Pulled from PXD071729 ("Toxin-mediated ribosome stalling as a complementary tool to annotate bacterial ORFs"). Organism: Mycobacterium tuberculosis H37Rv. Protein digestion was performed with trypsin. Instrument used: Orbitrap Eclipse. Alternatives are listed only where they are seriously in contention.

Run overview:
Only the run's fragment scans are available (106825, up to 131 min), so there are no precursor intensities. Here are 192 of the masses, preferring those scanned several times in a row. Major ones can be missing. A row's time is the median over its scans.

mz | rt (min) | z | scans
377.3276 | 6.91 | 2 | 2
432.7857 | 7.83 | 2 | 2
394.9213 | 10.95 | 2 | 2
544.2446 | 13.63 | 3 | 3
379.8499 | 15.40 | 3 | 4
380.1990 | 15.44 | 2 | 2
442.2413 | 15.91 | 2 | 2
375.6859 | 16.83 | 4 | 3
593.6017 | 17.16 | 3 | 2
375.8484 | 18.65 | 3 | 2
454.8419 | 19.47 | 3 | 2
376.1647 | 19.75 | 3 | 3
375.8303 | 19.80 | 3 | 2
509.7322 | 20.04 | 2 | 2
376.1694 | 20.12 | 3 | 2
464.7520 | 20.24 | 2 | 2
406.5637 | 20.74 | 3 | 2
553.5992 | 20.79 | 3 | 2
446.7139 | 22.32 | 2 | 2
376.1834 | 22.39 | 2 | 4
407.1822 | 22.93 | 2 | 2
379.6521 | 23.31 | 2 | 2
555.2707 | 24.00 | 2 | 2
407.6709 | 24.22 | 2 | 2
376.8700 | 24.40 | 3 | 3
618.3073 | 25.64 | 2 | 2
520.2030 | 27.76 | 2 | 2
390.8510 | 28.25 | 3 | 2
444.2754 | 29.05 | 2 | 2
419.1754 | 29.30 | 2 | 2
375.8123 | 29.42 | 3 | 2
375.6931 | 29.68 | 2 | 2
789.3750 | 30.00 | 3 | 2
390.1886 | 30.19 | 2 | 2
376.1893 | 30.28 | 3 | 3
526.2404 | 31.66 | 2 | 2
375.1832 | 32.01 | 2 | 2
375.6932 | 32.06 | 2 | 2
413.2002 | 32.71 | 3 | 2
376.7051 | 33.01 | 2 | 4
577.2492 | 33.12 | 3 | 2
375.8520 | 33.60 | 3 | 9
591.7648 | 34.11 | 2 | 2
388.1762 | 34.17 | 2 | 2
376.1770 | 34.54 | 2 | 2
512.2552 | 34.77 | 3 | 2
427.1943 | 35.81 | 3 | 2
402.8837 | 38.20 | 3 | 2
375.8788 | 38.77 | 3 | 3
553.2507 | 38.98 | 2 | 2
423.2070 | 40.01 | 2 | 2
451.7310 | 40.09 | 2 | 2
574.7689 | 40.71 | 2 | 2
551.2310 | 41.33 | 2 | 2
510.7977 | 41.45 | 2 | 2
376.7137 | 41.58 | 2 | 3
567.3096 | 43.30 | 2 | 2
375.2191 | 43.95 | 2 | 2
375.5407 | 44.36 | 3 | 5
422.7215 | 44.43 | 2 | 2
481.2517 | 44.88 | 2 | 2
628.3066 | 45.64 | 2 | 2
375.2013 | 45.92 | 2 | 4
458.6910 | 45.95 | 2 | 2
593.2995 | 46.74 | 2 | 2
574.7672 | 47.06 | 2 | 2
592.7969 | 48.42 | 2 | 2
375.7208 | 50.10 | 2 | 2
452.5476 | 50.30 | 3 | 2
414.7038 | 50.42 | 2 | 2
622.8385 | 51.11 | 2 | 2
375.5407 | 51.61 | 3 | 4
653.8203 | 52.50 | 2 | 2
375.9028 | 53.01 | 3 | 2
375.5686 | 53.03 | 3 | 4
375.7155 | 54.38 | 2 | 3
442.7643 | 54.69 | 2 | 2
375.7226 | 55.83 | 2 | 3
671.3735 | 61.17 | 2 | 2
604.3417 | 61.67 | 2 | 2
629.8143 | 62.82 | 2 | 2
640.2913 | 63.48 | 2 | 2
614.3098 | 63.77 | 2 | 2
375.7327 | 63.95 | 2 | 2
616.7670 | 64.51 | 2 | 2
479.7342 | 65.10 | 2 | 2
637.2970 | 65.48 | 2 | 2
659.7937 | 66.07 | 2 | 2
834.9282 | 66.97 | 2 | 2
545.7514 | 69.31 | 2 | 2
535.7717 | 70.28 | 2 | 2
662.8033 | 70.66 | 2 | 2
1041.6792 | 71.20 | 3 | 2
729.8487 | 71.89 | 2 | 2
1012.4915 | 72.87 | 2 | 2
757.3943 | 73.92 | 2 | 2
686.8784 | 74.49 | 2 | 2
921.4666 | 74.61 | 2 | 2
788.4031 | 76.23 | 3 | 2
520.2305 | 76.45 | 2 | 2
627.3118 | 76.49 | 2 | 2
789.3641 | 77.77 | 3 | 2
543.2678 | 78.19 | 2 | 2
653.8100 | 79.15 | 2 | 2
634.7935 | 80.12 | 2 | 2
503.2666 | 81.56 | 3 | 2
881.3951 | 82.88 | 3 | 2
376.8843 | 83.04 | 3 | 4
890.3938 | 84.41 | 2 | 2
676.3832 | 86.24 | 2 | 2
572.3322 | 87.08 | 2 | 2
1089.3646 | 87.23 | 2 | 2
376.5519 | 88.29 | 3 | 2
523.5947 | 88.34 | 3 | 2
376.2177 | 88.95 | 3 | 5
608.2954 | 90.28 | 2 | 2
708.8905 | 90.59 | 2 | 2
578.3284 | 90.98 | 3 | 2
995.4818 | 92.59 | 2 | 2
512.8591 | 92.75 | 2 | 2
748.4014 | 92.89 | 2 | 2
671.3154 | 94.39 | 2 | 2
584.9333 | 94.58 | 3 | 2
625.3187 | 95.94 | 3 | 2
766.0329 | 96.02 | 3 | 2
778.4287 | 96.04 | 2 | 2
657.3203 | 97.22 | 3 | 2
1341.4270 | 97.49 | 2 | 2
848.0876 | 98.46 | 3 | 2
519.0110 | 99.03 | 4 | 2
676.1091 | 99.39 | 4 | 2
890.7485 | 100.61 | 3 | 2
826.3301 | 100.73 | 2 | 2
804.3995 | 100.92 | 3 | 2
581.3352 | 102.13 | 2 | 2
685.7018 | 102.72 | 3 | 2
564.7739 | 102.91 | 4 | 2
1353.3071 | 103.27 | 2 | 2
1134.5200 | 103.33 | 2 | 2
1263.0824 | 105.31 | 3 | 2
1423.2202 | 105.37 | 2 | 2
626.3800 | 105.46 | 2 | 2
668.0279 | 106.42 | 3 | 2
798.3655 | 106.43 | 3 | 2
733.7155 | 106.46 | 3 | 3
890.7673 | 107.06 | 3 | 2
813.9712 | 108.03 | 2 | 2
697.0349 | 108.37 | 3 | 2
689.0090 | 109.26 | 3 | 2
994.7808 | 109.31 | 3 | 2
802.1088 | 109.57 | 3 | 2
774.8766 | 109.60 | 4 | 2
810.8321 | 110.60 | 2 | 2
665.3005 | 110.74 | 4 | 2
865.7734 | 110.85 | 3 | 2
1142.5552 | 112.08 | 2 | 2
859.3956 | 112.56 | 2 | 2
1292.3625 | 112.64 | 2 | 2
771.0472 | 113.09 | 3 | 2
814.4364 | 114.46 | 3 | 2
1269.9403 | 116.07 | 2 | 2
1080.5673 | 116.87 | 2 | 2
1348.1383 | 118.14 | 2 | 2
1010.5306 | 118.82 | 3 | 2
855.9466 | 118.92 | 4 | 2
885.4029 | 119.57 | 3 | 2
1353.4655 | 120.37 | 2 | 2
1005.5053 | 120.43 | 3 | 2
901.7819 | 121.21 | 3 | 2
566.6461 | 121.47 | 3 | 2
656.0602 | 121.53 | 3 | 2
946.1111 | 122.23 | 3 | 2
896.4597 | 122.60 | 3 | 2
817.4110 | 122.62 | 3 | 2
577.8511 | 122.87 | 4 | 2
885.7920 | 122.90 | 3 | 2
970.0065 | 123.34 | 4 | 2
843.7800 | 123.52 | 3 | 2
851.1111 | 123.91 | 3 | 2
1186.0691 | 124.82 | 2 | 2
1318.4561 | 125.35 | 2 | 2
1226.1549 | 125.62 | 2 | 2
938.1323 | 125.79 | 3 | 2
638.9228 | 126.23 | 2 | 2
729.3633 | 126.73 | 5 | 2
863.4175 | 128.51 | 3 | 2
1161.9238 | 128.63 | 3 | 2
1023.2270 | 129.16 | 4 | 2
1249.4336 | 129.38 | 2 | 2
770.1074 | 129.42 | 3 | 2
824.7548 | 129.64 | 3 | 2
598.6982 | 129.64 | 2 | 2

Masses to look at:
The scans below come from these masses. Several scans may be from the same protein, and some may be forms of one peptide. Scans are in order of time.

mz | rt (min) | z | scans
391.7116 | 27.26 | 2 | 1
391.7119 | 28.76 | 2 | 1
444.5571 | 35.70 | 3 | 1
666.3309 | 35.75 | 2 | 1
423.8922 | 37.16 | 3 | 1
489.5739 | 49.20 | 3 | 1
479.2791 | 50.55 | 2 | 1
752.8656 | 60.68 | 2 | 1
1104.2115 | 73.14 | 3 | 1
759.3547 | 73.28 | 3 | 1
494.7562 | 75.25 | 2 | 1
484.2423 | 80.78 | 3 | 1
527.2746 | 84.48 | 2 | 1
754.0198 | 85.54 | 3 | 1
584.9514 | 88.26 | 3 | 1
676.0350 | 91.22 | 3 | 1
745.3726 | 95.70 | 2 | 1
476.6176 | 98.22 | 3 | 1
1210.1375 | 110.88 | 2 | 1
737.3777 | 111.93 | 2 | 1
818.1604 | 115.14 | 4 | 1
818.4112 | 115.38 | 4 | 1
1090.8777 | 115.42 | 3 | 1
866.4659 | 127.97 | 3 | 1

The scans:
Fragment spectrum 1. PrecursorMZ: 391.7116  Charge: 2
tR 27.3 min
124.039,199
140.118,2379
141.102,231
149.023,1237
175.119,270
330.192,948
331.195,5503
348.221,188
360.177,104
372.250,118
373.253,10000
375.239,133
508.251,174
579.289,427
Peak identities:
- y1, 175.119
Rank 1: AGDLPPGR (confidence 0.60)
From: Uncharacterized protein Rv2082 (Rv2082, Q10690), if the peptide is right

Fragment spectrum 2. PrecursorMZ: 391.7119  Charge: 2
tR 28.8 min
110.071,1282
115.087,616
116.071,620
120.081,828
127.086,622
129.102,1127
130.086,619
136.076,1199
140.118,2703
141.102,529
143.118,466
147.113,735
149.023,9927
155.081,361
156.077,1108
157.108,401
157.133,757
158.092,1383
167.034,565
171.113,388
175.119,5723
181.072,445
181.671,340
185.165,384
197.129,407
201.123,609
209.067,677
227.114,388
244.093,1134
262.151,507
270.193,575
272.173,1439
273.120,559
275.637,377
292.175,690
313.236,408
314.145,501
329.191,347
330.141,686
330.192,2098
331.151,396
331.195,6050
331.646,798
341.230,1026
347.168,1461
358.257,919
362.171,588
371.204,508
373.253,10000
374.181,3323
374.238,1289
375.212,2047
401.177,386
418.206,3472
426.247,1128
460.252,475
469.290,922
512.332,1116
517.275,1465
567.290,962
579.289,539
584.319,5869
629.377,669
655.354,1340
Peak identities:
- y1-H2O, 157.108
- y1-NH3, 158.092
- y1, 175.119
- b3, 244.093
- y3, 329.191
- y4, 426.247
Rank 1: AGDLPPGR (confidence 0.65) or PAPVADGR (confidence 0.10)
More than one sequence is compatible with the scan.
From: Uncharacterized protein Rv2082 (Rv2082, Q10690), if the peptide is right

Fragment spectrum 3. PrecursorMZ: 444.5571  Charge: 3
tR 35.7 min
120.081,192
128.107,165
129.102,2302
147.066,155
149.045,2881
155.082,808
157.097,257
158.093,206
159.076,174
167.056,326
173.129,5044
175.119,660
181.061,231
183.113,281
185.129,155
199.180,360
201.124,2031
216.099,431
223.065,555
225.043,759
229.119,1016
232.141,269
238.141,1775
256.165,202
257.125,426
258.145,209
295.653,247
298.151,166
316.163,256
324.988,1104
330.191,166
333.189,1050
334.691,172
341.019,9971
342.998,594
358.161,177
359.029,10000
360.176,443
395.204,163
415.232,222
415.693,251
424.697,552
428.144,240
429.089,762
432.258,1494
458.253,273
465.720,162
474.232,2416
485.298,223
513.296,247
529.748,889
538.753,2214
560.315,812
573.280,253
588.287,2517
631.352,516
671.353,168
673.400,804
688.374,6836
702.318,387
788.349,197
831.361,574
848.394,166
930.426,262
Peak identities:
- a2, 129.102
- b2, 157.097
- y1-NH3, 158.093
- y1, 175.119
- y2, 232.141
- y4++, 238.141
- b3, 256.165
- y5++, 295.653
- internal EVE, 358.161
- y6++, 360.176
- y7-H2O++, 415.693
- y7++, 424.697
- y8-NH3++, 465.720
- y8++, 474.232
- y9-H2O++, 529.748
- y9++, 538.753
- y5-NH3, 573.280
- y10++, 588.287
- y6-NH3, 702.318
- y7-NH3, 831.361
- y7, 848.394
- y8-NH3, 930.426
Rank 1: GVVEVEEDSRGR (confidence 0.99)
From: DNA gyrase subunit A (gyrA, P9WG47)

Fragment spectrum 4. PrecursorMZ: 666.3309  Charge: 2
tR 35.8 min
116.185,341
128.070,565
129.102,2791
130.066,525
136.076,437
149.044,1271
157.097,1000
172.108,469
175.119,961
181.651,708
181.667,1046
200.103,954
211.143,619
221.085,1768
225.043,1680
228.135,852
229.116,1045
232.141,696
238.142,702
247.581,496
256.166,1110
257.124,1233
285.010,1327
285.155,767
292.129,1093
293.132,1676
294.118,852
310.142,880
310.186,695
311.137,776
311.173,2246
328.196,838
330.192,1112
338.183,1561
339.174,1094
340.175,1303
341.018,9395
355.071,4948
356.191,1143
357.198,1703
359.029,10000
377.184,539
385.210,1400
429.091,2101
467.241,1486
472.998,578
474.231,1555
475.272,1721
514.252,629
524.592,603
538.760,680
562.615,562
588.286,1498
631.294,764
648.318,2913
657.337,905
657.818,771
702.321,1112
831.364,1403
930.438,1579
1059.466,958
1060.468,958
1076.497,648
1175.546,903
Same neutral mass as scan 3, in a different charge state and at about the same time. Shared peaks include scan 3's b2, b3, y1, y2, y8++, y9++ and y10++.
Peak identities:
- a2, 129.102
- b2, 157.097
- y1, 175.119
- y2, 232.141
- b3, 256.166
- b4, 385.210
- y8++, 474.231
- y4, 475.272
- y9++, 538.760
- y10++, 588.286
- p-NH3++, 657.818
- y6-NH3, 702.321
- y7-NH3, 831.364
- y8-NH3, 930.438
- y9-NH3, 1059.466
- y9-NH3 iso1, 1060.468
- y9, 1076.497
Rank 1: GVVEVEEDSRGR (confidence 0.99)
From: DNA gyrase subunit A (gyrA, P9WG47)

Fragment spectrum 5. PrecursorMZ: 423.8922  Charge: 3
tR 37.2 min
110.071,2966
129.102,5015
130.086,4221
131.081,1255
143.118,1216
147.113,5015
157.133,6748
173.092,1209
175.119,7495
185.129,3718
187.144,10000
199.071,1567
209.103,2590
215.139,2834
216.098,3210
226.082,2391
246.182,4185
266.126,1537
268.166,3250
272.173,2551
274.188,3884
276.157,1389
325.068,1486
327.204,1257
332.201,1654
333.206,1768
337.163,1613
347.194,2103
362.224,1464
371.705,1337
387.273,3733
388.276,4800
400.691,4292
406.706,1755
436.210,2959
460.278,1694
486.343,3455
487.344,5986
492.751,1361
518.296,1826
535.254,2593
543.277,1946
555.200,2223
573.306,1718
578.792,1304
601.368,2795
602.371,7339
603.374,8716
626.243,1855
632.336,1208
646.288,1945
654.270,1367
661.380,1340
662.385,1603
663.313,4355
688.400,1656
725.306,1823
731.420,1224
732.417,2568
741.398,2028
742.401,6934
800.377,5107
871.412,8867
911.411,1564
Peak identities:
- imm H, 110.071
- y1-H2O, 129.102
- y1-NH3, 130.086
- y1, 147.113
- a2, 157.133
- b2, 185.129
- y2, 246.182
- b3-H2O, 268.166
- internal AHQ, 337.163
- y6++, 400.691
- y7++, 436.210
- y8++, 492.751
- y4, 535.254
- y9++, 543.277
- internal HQC[Carbamidomethyl]E, 555.200
- y10++, 578.792
- y5-NH3, 646.288
- y5, 663.313
- y6, 800.377
- y7, 871.412
Rank 1: LATIAHQC[Carbamidomethyl]EVK (confidence 0.99)
From: Uncharacterized protein Rv2082 (Rv2082, Q10690)

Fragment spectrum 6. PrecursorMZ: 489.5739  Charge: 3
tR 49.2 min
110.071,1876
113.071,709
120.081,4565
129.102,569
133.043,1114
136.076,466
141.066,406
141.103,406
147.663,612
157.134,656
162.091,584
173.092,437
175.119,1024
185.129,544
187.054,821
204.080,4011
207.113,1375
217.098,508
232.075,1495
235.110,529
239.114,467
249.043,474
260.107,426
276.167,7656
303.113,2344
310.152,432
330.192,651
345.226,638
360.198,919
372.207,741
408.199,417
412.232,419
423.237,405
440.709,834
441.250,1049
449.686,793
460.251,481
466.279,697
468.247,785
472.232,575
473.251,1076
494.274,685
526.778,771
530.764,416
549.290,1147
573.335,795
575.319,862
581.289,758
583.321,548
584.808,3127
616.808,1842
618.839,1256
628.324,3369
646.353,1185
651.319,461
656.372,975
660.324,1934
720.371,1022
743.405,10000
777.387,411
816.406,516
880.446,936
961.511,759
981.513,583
Peak identities:
- imm F, 120.081
- y1, 175.119
- a2, 207.113
- b2-H2O, 217.098
- b2, 235.110
- y4-CH4SO, 412.232
- y8-CH4SO++, 441.250
- y8++, 473.251
- y9++, 530.764
- y10-CH4SO++, 549.290
- y10++, 581.289
- y11-CH4SO++, 584.808
- y11++, 616.808
- y12-CH4SO++, 628.324
- y12-H2O++, 651.319
- y12++, 660.324
Rank 1: FSATDEALRPM[Oxidation]GR (confidence 0.99)
From: DNA gyrase subunit A (gyrA, P9WG47)
Looks chimeric with: C[Carbamidomethyl]AALATHPAALDTR (3+), giving b2 232.075, y2 276.167, b3 303.113, y5 575.319, y6 646.353, y7 743.405, y9 981.513

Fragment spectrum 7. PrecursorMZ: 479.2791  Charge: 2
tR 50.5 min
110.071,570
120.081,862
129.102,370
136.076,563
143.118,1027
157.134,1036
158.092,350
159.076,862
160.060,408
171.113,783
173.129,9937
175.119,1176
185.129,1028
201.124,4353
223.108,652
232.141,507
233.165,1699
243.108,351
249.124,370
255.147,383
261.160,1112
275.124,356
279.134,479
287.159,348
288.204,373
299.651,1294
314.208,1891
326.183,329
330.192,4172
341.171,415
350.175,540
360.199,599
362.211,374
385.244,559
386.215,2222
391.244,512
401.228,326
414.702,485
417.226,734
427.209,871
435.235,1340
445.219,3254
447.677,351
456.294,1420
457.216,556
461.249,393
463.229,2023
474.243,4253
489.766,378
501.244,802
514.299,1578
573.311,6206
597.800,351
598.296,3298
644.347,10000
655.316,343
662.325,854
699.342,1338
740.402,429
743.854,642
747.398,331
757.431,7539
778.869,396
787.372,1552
Peak identities:
- internal AV-CO, 143.118
- internal LA-CO, 157.134
- y1-NH3, 158.092
- internal AV, 171.113
- a2, 173.129
- y1, 175.119
- internal LA, 185.129
- b2, 201.124
- y2, 232.141
- internal NQ, 243.108
- y5++, 287.159
- b3, 314.208
- y3, 360.199
- b4, 385.244
- y4-NH3, 457.216
- y4, 474.243
- y5, 573.311
- y6, 644.347
- y7-NH3, 740.402
- y7, 757.431
Rank 1: SLLAVNQGR (confidence 0.99)
From: Uncharacterized protein Rv2082 (Rv2082, Q10690)
Looks chimeric with: LFTPDGPGR (2+), giving b2 261.160, b3 362.211, y4 386.215, y5 501.244, y6 598.296, y7 699.342

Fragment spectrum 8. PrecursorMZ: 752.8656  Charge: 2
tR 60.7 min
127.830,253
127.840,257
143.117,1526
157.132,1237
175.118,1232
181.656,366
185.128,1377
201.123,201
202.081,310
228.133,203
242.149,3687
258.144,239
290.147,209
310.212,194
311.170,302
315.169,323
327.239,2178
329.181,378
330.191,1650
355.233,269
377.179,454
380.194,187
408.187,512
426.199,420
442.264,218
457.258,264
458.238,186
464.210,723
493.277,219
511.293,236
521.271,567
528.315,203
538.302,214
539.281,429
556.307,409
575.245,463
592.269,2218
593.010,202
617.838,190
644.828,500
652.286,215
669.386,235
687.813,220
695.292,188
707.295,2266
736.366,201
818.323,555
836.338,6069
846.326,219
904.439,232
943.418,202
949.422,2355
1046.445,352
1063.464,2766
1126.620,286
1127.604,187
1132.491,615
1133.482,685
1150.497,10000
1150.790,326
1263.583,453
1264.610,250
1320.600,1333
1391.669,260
Peak identities:
- a2, 157.132
- y1, 175.118
- b2, 185.128
- internal IS, 201.123
- internal SN, 202.081
- internal NI, 228.133
- b3, 242.149
- internal GIS, 258.144
- y2, 290.147
- a4, 327.239
- internal AGIS, 329.181
- b4, 355.233
- y3, 377.179
- b5, 442.264
- y4, 464.210
- a6, 528.315
- b6-H2O, 538.302
- b6-NH3, 539.281
- b6, 556.307
- y5-NH3, 575.245
- y5, 592.269
- y12-NH3++, 652.286
- b7, 669.386
- y13-NH3++, 687.813
- y6, 707.295
- y7-H2O, 818.323
- y7, 836.338
- y8, 949.422
- y9-NH3, 1046.445
- y9, 1063.464
- y10-H2O, 1132.491
- y10-NH3, 1133.482
- y10, 1150.497
- y11, 1263.583
- y12, 1320.600
Rank 1: LAGISNIEDQSSDR (confidence 0.99)
From: DNA gyrase subunit A (gyrA, P9WG47)

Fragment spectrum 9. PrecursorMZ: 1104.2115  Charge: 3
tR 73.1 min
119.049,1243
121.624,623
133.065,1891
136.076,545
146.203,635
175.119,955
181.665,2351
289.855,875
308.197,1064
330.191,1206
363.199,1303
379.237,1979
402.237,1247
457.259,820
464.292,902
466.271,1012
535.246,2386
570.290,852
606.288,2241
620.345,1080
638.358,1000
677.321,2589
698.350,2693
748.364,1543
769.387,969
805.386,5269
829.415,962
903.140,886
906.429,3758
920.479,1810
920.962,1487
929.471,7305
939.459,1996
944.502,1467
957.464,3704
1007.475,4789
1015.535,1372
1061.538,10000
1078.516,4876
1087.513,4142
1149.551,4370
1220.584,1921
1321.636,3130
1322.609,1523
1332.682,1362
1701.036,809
Peak identities:
- y1, 175.119
- internal PPL, 308.197
- y3, 363.199
- internal PPLA, 379.237
- y5, 535.246
- internal PATTQA, 570.290
- y6, 606.288
- y7, 677.321
- y8, 748.364
- y9, 805.386
- b9, 829.415
- y10, 906.429
- y21-NH3++, 920.962
- y21++, 929.471
- b10-H2O, 939.459
- b10, 957.464
- y11, 1007.475
- y12, 1078.516
- y13, 1149.551
- y14, 1220.584
- y15, 1321.636
Rank 1: STAPATTQAQPSNPTPPLASATAAATTGAAAGDTSR (confidence 0.90)
From: Uncharacterized protein Rv2082 (Rv2082, Q10690)

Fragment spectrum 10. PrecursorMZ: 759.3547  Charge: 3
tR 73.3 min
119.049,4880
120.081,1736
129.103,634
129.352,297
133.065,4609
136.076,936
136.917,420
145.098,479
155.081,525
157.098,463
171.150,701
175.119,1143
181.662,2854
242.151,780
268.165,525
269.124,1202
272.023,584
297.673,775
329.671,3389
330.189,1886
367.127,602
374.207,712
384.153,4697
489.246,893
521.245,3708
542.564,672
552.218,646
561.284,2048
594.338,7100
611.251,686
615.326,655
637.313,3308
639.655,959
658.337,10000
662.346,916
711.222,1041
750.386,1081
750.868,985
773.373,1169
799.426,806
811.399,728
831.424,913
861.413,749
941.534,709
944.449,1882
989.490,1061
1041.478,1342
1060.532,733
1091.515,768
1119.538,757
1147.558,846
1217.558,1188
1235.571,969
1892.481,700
Peak identities:
- imm F, 120.081
- imm Y, 136.076
- y1, 175.119
- internal PGN, 269.124
- y6-CH4SO++, 297.673
- y6++, 329.671
- b3, 374.207
- internal PGND, 384.153
- y10-CH4SO++, 489.246
- y10++, 521.245
- y5, 561.284
- y6-CH4SO, 594.338
- y6, 658.337
- b9, 944.449
- y10, 1041.478
- b10, 1091.515
- b12-H2O, 1217.558
- b12, 1235.571
Rank 1: YPLVDGQGNFGSPGNDPPAAM[Oxidation]R (confidence 0.90)
From: DNA gyrase subunit A (gyrA, P9WG47)

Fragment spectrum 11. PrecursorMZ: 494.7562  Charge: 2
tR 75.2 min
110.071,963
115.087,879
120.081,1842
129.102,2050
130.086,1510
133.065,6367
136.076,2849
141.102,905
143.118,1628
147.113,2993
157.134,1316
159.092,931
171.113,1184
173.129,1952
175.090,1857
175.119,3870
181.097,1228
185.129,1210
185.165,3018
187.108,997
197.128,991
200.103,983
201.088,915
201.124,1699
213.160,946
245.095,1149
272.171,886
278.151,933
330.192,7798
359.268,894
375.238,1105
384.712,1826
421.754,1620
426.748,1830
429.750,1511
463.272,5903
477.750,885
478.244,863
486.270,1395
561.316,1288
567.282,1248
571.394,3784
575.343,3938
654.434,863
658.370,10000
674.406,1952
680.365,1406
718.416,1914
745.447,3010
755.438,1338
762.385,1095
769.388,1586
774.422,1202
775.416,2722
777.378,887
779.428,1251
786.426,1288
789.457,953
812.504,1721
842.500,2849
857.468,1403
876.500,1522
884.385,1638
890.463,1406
Peak identities:
- imm W, 159.092
- a2, 175.090
- y1, 175.119
- y3, 375.238
- y6-H2O++, 384.712
- y4, 561.316
- y5, 658.370
- y6, 786.426
- y7, 857.468
Rank 1: MAQPWSLR (confidence 0.99)
From: DNA gyrase subunit A (gyrA, P9WG47)
Looks chimeric with: M[Oxidation]PAVTDLVK (2+), giving y1 147.113, b2 245.095, y3 359.268, y5 575.343, y6 674.406, y7 745.447, y8 842.500

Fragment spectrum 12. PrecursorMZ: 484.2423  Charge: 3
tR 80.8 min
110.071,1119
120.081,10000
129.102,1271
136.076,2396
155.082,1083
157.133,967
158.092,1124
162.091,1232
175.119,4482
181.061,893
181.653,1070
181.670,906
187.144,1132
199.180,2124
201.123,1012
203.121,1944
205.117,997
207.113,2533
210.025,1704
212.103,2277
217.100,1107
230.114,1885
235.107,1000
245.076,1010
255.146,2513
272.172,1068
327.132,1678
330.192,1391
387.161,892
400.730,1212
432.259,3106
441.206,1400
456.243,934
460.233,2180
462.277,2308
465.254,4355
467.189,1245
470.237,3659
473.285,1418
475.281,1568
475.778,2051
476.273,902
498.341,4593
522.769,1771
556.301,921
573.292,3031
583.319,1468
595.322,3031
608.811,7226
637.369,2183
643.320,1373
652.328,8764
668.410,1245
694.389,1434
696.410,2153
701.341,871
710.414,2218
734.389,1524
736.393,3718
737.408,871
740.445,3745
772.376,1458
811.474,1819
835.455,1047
Against scan 6, this peptide measures about 15.99 Da lighter. The peaks in common include scan 6's b2 and y1. Moved by the same mass, divided by the ion's charge: scan 6's y8++ to 465.254, y9++ to 522.769, y10++ to 573.292, y11++ to 608.811, y12++ to 652.328.
Peak identities:
- imm F, 120.081
- y1-NH3, 158.092
- y1, 175.119
- a2, 207.113
- b2-H2O, 217.100
- b2, 235.107
- y7++, 400.730
- y4, 460.233
- y8++, 465.254
- y9++, 522.769
- y10++, 573.292
- y11++, 608.811
- y12-H2O++, 643.320
- y12++, 652.328
Rank 1: FSATDEALRPMGR (confidence 0.99)
From: DNA gyrase subunit A (gyrA, P9WG47)
Looks chimeric with: RTPDLLPR (2+), giving y2 272.172, b4 470.237, y4 498.341, b5 583.319, b6 696.410, y7 811.474

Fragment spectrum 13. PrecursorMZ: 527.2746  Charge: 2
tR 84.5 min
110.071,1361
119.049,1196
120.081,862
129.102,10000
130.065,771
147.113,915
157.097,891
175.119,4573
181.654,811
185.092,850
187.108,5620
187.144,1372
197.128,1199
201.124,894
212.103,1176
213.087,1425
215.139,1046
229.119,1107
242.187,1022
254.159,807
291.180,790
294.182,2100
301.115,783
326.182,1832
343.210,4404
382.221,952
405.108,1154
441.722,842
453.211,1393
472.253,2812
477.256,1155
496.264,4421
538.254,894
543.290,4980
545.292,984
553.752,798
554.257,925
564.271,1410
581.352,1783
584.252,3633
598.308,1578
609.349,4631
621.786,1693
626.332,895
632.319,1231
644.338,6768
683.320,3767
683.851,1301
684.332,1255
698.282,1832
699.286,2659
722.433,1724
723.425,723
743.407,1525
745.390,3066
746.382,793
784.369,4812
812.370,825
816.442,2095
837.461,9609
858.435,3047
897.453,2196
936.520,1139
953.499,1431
Peak identities:
- a2, 129.102
- b2, 157.097
- y1, 175.119
- a3, 242.187
- y3, 453.211
- y4, 584.252
- y5, 683.320
- y6, 784.369
- y7, 897.453
Rank 1: GVLTVMYDR (confidence 0.99)
From: DNA gyrase subunit A (gyrA, P9WG47)
Looks chimeric with: RPQNLLDVTAEPAR (3+), giving y3 343.210, b3 382.221, y4 472.253, b4 496.264, y5 543.290, b5 609.349, y6 644.338, b6 722.433, y7 743.407, b7 837.461, y8 858.435

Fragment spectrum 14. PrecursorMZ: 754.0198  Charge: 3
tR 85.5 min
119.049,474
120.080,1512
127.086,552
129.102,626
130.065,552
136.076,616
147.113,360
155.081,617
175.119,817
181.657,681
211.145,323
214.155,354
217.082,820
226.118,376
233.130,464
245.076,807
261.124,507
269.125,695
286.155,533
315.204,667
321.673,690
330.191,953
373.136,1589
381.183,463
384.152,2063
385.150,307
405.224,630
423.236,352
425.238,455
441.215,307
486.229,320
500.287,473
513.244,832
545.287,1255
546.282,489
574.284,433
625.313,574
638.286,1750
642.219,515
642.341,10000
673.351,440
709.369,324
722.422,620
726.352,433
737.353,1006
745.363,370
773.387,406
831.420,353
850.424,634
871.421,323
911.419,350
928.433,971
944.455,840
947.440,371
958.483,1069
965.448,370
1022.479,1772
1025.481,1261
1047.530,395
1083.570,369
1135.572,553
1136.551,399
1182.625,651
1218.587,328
Compared with scan 10, this peptide measures about 16.00 Da lighter. The peaks in common include that scan's b9 and y1. Shifted by that mass, divided by the ion's charge: that scan's y5 to 545.287, y6 to 642.341, y6++ to 321.673, y10 to 1025.481, y10++ to 513.244.
Peak identities:
- imm F, 120.080
- internal PG-CO, 127.086
- imm Y, 136.076
- internal PG, 155.081
- y1, 175.119
- internal PL, 211.145
- a2, 233.130
- b2, 261.124
- internal PGN, 269.125
- y6++, 321.673
- internal PGND, 384.152
- internal PLVD, 425.238
- y10++, 513.244
- y5, 545.287
- y6-NH3, 625.313
- y6, 642.341
- b7, 773.387
- y8, 871.421
- y9-NH3, 911.419
- y9, 928.433
- b9, 944.455
- y10, 1025.481
Rank 1: YPLVDGQGNFGSPGNDPPAAMR (confidence 0.90)
From: DNA gyrase subunit A (gyrA, P9WG47)

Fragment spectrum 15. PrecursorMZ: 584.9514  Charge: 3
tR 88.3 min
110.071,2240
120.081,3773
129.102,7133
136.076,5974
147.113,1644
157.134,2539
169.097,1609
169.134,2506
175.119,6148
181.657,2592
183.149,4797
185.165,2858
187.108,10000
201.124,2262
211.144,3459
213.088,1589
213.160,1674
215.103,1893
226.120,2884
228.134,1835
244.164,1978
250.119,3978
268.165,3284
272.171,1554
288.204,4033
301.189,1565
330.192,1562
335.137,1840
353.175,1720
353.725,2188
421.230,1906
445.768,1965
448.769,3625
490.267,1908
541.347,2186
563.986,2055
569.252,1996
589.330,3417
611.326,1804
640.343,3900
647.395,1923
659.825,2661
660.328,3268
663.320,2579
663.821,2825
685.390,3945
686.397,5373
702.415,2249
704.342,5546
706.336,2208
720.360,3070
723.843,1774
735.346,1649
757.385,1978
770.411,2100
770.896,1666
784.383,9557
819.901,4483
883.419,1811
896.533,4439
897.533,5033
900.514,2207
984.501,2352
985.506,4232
Peak identities:
- imm H, 110.071
- y1-H2O, 129.102
- imm Y, 136.076
- y1, 147.113
- a2, 250.119
- b3, 335.137
- y3, 421.230
- y5, 647.395
- y11++, 659.825
- y11++ iso1, 660.328
Rank 1: NYGVPDNETDLLHHK isolated at M+1 (confidence 0.55)
From: Uncharacterized protein Rv2082 (Rv2082, Q10690), if the peptide is right

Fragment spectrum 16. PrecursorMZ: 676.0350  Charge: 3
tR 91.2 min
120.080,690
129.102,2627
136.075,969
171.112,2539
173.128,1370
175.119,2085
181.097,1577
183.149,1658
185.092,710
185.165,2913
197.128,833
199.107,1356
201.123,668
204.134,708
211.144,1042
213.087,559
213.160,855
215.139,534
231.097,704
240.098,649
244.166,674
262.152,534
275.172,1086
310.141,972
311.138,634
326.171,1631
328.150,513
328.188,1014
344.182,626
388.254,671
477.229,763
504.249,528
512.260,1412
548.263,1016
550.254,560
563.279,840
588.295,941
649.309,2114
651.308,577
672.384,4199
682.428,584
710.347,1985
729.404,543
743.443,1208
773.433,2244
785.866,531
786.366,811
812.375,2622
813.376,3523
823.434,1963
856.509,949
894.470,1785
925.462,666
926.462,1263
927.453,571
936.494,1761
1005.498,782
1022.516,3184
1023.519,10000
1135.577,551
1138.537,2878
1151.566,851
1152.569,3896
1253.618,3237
Peak identities:
- y1-H2O, 129.102
- b2-H2O, 197.128
- y2, 204.134
- b2, 215.139
- y3, 275.172
- b3-H2O, 326.171
- b3, 344.182
- y4, 388.254
- y7, 743.443
- y8, 856.509
- b11-H2O, 1152.569
Rank 1: LTEIAQSGNQQINQILAGK (confidence 0.90)
From: Uncharacterized protein Rv2082 (Rv2082, Q10690)
Looks chimeric with: VLDPLYTAMGNR (2+), giving y1 175.119, b2 213.160, b3 328.188, y5 548.263, y6 649.309, y7 812.375

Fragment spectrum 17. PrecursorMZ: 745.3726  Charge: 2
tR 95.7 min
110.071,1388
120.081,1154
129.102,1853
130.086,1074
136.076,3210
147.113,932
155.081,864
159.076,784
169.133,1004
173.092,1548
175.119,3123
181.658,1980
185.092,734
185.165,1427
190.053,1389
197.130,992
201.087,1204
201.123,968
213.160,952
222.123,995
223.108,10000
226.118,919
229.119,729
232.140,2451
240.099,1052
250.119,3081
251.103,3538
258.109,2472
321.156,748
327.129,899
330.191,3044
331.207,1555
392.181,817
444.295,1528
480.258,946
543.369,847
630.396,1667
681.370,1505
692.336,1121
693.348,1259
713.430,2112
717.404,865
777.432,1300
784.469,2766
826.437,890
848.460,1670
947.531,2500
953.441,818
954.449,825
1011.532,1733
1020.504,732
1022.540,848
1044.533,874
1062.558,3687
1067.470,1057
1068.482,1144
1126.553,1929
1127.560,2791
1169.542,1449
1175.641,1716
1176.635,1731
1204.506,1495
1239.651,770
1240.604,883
Peak identities:
- imm Y, 136.076
- y1, 175.119
- a2, 223.108
- y2, 232.140
- b2, 251.103
- y3, 331.207
- internal YID, 392.181
- y4, 444.295
- y5, 543.369
- y6, 630.396
- y12-NH3++, 693.348
- y7-CH4SO, 713.430
- y7, 777.432
- y8-CH4SO, 784.469
- y8, 848.460
- y9-CH4SO, 947.531
- y9, 1011.532
- y10-CH4SO, 1062.558
- y10, 1126.553
- y11-CH4SO, 1175.641
- y11-CH4SO iso1, 1176.635
- y11, 1239.651
- b11-H2O, 1240.604
Rank 1: SYIDYAM[Oxidation]SVIVGR (confidence 0.99)
From: DNA gyrase subunit A (gyrA, P9WG47)

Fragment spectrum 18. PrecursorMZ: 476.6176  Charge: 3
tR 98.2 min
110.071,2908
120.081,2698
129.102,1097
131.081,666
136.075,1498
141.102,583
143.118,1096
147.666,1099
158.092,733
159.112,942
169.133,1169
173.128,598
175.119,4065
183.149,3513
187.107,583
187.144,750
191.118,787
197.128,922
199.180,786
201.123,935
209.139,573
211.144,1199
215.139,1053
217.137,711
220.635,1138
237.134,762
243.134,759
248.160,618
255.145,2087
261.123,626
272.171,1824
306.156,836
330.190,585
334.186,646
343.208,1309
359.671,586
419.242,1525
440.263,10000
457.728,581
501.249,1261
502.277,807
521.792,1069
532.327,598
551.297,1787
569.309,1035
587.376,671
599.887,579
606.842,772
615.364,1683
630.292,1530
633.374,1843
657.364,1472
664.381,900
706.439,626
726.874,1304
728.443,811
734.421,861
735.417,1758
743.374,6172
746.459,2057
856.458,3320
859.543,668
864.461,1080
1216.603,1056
Peak identities:
- imm H, 110.071
- y1-NH3, 158.092
- y1, 175.119
- a2, 183.149
- internal IT-CO, 187.144
- internal IT-H2O, 197.128
- b2, 211.144
- internal IT, 215.139
- y4++, 220.635
- internal LE, 243.134
- y2-NH3, 255.145
- y2, 272.171
- internal PAH, 306.156
- y3, 343.208
- b4, 419.242
- y4, 440.263
- b5, 532.327
- y5-H2O, 551.297
- y5, 569.309
- b6-H2O, 615.364
- b6, 633.374
- y6-H2O, 664.381
- b7-H2O, 728.443
- b7, 746.459
- b8, 859.543
Rank 1: LPAHITLLEPAPR (confidence 0.99)
From: Uncharacterized protein Rv2082 (Rv2082, Q10690)

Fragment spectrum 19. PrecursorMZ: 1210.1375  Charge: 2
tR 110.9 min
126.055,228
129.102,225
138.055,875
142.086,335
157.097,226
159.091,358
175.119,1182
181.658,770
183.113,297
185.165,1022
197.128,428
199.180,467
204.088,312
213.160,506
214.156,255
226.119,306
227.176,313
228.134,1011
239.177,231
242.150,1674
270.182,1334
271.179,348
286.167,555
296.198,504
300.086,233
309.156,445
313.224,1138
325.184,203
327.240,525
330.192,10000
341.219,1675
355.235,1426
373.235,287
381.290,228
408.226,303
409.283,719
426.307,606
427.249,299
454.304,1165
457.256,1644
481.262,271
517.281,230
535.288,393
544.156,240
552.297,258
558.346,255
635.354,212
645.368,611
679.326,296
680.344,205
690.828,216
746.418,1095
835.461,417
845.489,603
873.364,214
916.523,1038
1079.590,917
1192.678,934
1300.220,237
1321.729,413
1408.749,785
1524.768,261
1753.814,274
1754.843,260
Peak identities:
- y1, 175.119
- a2, 185.165
- b2, 213.160
- internal VGA, 228.134
- internal GAL, 242.150
- b3, 270.182
- y2-NH3, 271.179
- a4, 313.224
- b4, 341.219
- internal GALI, 355.235
- a5, 426.307
- b5, 454.304
- y7, 645.368
- y8, 746.418
- y9, 845.489
- y10, 916.523
- y11, 1079.590
- y12, 1192.678
- y13, 1321.729
- y14, 1408.749
- y17, 1753.814
Rank 1: LVGALIVDDDSELYAVTSGGGVIR (confidence 0.99)
From: DNA gyrase subunit A (gyrA, P9WG47)

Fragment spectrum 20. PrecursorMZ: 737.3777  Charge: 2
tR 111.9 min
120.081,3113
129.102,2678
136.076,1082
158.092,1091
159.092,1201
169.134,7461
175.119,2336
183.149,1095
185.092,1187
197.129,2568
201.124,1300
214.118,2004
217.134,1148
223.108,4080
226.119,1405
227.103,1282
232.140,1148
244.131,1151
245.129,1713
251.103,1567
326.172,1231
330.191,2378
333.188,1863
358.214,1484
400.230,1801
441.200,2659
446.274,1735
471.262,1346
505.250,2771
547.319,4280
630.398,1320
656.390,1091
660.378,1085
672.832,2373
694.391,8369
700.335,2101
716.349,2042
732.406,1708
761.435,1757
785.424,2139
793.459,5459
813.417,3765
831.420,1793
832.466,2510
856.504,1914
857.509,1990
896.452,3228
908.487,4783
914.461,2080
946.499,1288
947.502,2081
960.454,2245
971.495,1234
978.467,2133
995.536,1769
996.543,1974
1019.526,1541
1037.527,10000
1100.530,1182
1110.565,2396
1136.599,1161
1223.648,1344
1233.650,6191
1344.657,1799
Relative to scan 17, the neutral mass is about 15.99 Da lighter. The peaks in common include scan 17's b2, y1, y2 and y6. Moved by the same mass: that scan's y7 to 761.435, y8 to 832.466, y9 to 995.536, y10 to 1110.565, y11 to 1223.648.
Peak identities:
- imm Y, 136.076
- y1-NH3, 158.092
- y1, 175.119
- a2, 223.108
- y2, 232.140
- b2, 251.103
- y6, 630.398
- y7, 761.435
- y8, 832.466
- y9, 995.536
- y9 iso1, 996.543
- y10, 1110.565
- y11, 1223.648
Rank 1: SYIDYAMSVIVGR (confidence 0.90)
From: DNA gyrase subunit A (gyrA, P9WG47)

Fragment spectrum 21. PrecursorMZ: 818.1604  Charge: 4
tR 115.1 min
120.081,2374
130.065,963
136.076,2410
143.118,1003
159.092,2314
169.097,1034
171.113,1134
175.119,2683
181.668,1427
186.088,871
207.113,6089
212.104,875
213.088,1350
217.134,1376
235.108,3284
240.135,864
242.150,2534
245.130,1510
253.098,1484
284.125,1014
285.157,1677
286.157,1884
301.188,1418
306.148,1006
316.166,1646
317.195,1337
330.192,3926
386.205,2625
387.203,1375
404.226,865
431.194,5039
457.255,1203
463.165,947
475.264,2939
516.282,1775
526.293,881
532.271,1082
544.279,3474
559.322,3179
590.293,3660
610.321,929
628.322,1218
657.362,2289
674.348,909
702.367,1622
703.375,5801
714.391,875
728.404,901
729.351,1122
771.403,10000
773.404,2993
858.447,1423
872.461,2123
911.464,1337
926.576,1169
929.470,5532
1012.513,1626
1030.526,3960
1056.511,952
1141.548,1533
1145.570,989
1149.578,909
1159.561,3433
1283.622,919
Peak identities:
- a2, 143.118
- b2, 171.113
- y1, 175.119
- b3, 242.150
- y3-NH3, 387.203
- y3, 404.226
- y4-H2O, 457.255
- y4, 475.264
- y5, 590.293
- y6, 703.375
- b26++, 1283.622
Rank 1: VAAVNAVIEQSNAMADHVGATAMSNIIDATQR isolated at M+1 (confidence 0.90)
From: Uncharacterized protein Rv2082 (Rv2082, Q10690)

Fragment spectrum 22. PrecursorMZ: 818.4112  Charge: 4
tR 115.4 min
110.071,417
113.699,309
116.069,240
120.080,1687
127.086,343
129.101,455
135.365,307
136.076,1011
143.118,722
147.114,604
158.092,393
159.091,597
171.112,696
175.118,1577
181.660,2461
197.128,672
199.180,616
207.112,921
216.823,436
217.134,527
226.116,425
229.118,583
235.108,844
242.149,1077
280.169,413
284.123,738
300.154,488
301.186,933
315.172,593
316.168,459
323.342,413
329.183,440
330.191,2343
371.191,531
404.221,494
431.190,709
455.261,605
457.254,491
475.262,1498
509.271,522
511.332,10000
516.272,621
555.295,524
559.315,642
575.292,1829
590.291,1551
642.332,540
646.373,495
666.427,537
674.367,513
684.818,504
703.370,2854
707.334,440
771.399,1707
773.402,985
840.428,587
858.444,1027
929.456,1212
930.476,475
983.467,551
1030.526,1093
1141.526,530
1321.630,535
Peak identities:
- imm H, 110.071
- a2, 143.118
- y1-NH3, 158.092
- b2, 171.112
- y1, 175.118
- b3, 242.149
- internal IDA, 300.154
- internal VGAT, 329.183
- internal IEQ, 371.191
- y3, 404.221
- b5, 455.261
- y4-H2O, 457.254
- y4, 475.262
- y9++, 509.271
- y5, 590.291
- y6, 703.370
Rank 1: VAAVNAVIEQSNAMADHVGATAMSNIIDATQR isolated at M+2 (confidence 0.80) or VAAVNAVIEQSNAMADHVGATAMSN[Deamidated]IIDATQR isolated at M+1 (confidence 0.10)
Either deamidation, or the instrument picked a heavier isotope.
From: Uncharacterized protein Rv2082 (Rv2082, Q10690)

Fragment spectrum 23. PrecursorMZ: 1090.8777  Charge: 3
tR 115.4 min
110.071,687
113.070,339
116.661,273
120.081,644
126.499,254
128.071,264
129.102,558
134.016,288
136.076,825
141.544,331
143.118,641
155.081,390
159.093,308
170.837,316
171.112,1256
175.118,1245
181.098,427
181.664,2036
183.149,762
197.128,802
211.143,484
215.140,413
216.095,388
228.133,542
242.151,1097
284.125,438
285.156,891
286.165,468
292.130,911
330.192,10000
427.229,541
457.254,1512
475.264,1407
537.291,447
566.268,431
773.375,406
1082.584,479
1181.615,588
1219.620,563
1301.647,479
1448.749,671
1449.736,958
Peak identities:
- imm H, 110.071
- a2, 143.118
- b2, 171.112
- y1, 175.118
- internal VGA, 228.133
- b3, 242.151
- internal AVN, 285.156
- y4-H2O, 457.254
- y4, 475.264
- y10-NH3++, 566.268
- b11, 1082.584
- y11, 1219.620
Rank 1: VAAVNAVIEQSNAMADHVGATAMSNIIDATQR isolated at M+2 (confidence 0.60)
From: Uncharacterized protein Rv2082 (Rv2082, Q10690), if the peptide is right

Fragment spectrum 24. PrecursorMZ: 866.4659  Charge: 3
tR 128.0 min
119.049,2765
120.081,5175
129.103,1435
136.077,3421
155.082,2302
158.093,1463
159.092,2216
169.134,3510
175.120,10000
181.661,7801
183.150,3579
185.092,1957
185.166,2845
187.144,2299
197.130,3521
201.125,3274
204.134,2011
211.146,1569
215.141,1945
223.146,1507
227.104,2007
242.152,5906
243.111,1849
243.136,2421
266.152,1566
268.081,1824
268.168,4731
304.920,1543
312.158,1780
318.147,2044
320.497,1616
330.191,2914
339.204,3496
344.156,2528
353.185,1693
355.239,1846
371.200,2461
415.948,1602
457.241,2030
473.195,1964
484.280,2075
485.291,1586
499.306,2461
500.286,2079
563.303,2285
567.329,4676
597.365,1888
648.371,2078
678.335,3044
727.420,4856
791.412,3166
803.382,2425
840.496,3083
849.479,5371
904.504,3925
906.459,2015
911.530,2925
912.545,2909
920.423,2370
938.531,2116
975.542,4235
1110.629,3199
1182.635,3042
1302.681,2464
Peak identities:
- y1-NH3, 158.093
- y1, 175.120
- b3, 242.152
- b4, 355.239
- internal DIDE, 473.195
- b5, 484.280
- y4-CH4SO, 499.306
- y4, 563.303
- b6, 597.365
- y5, 678.335
- y6-CH4SO, 727.420
- y6, 791.412
- y7-CH4SO, 840.496
- y7, 904.504
- y8, 975.542
- y10-CH4SO, 1110.629
- b11, 1182.635
- y11, 1302.681
Rank 1: AGLIELLDIDEIQAQAILDM[Oxidation]QLR (confidence 0.99)
From: DNA gyrase subunit A (gyrA, P9WG47)

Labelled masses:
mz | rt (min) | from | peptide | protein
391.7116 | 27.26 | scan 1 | AGDLPPGR (uncertain) | Rv2082, if the peptide is right
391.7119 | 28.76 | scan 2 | AGDLPPGR (uncertain) | Rv2082, if the peptide is right
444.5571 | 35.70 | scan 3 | GVVEVEEDSRGR | gyrA
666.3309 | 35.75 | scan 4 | GVVEVEEDSRGR | gyrA
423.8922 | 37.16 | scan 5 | LATIAHQC[Carbamidomethyl]EVK | Rv2082
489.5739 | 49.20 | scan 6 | FSATDEALRPM[Oxidation]GR | gyrA
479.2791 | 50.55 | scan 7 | SLLAVNQGR | Rv2082
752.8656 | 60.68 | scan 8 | LAGISNIEDQSSDR | gyrA
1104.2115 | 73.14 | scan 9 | STAPATTQAQPSNPTPPLASATAAATTGAAAGDTSR | Rv2082
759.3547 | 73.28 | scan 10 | YPLVDGQGNFGSPGNDPPAAM[Oxidation]R | gyrA
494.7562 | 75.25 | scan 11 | MAQPWSLR | gyrA
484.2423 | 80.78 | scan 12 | FSATDEALRPMGR | gyrA
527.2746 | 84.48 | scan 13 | GVLTVMYDR | gyrA
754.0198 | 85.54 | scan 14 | YPLVDGQGNFGSPGNDPPAAMR | gyrA
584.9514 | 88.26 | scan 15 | NYGVPDNETDLLHHK isolated at M+1 (uncertain) | Rv2082, if the peptide is right
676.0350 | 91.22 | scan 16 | LTEIAQSGNQQINQILAGK | Rv2082
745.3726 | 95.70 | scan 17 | SYIDYAM[Oxidation]SVIVGR | gyrA
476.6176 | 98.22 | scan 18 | LPAHITLLEPAPR | Rv2082
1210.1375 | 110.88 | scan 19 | LVGALIVDDDSELYAVTSGGGVIR | gyrA
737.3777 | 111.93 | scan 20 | SYIDYAMSVIVGR | gyrA
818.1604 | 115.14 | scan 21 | VAAVNAVIEQSNAMADHVGATAMSNIIDATQR isolated at M+1 | Rv2082
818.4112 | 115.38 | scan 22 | VAAVNAVIEQSNAMADHVGATAMSNIIDATQR isolated at M+2 (uncertain) | Rv2082
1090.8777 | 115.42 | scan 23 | VAAVNAVIEQSNAMADHVGATAMSNIIDATQR isolated at M+2 (uncertain) | Rv2082, if the peptide is right
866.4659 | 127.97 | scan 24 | AGLIELLDIDEIQAQAILDM[Oxidation]QLR | gyrA

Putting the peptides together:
- Scans 3, 4, 6, 8, 10, 11, 12, 13, 14, 17, 19, 20 and 24: 9 peptides of DNA gyrase subunit A (gyrA, P9WG47). These scans cover residues 27-39, 99-128, 255-266, 296-309, 419-441, 683-695, 749-757 and 762-785 of its 838 residues.
- Scans 5, 7, 9, 16, 18, 21 and 22: 6 peptides of Uncharacterized protein Rv2082 (Rv2082, Q10690). These scans cover residues 52-60, 76-86, 104-122, 129-160, 473-508 and 560-572 of its 721 residues. Scans 1, 2, 15 and 23 may belong here too.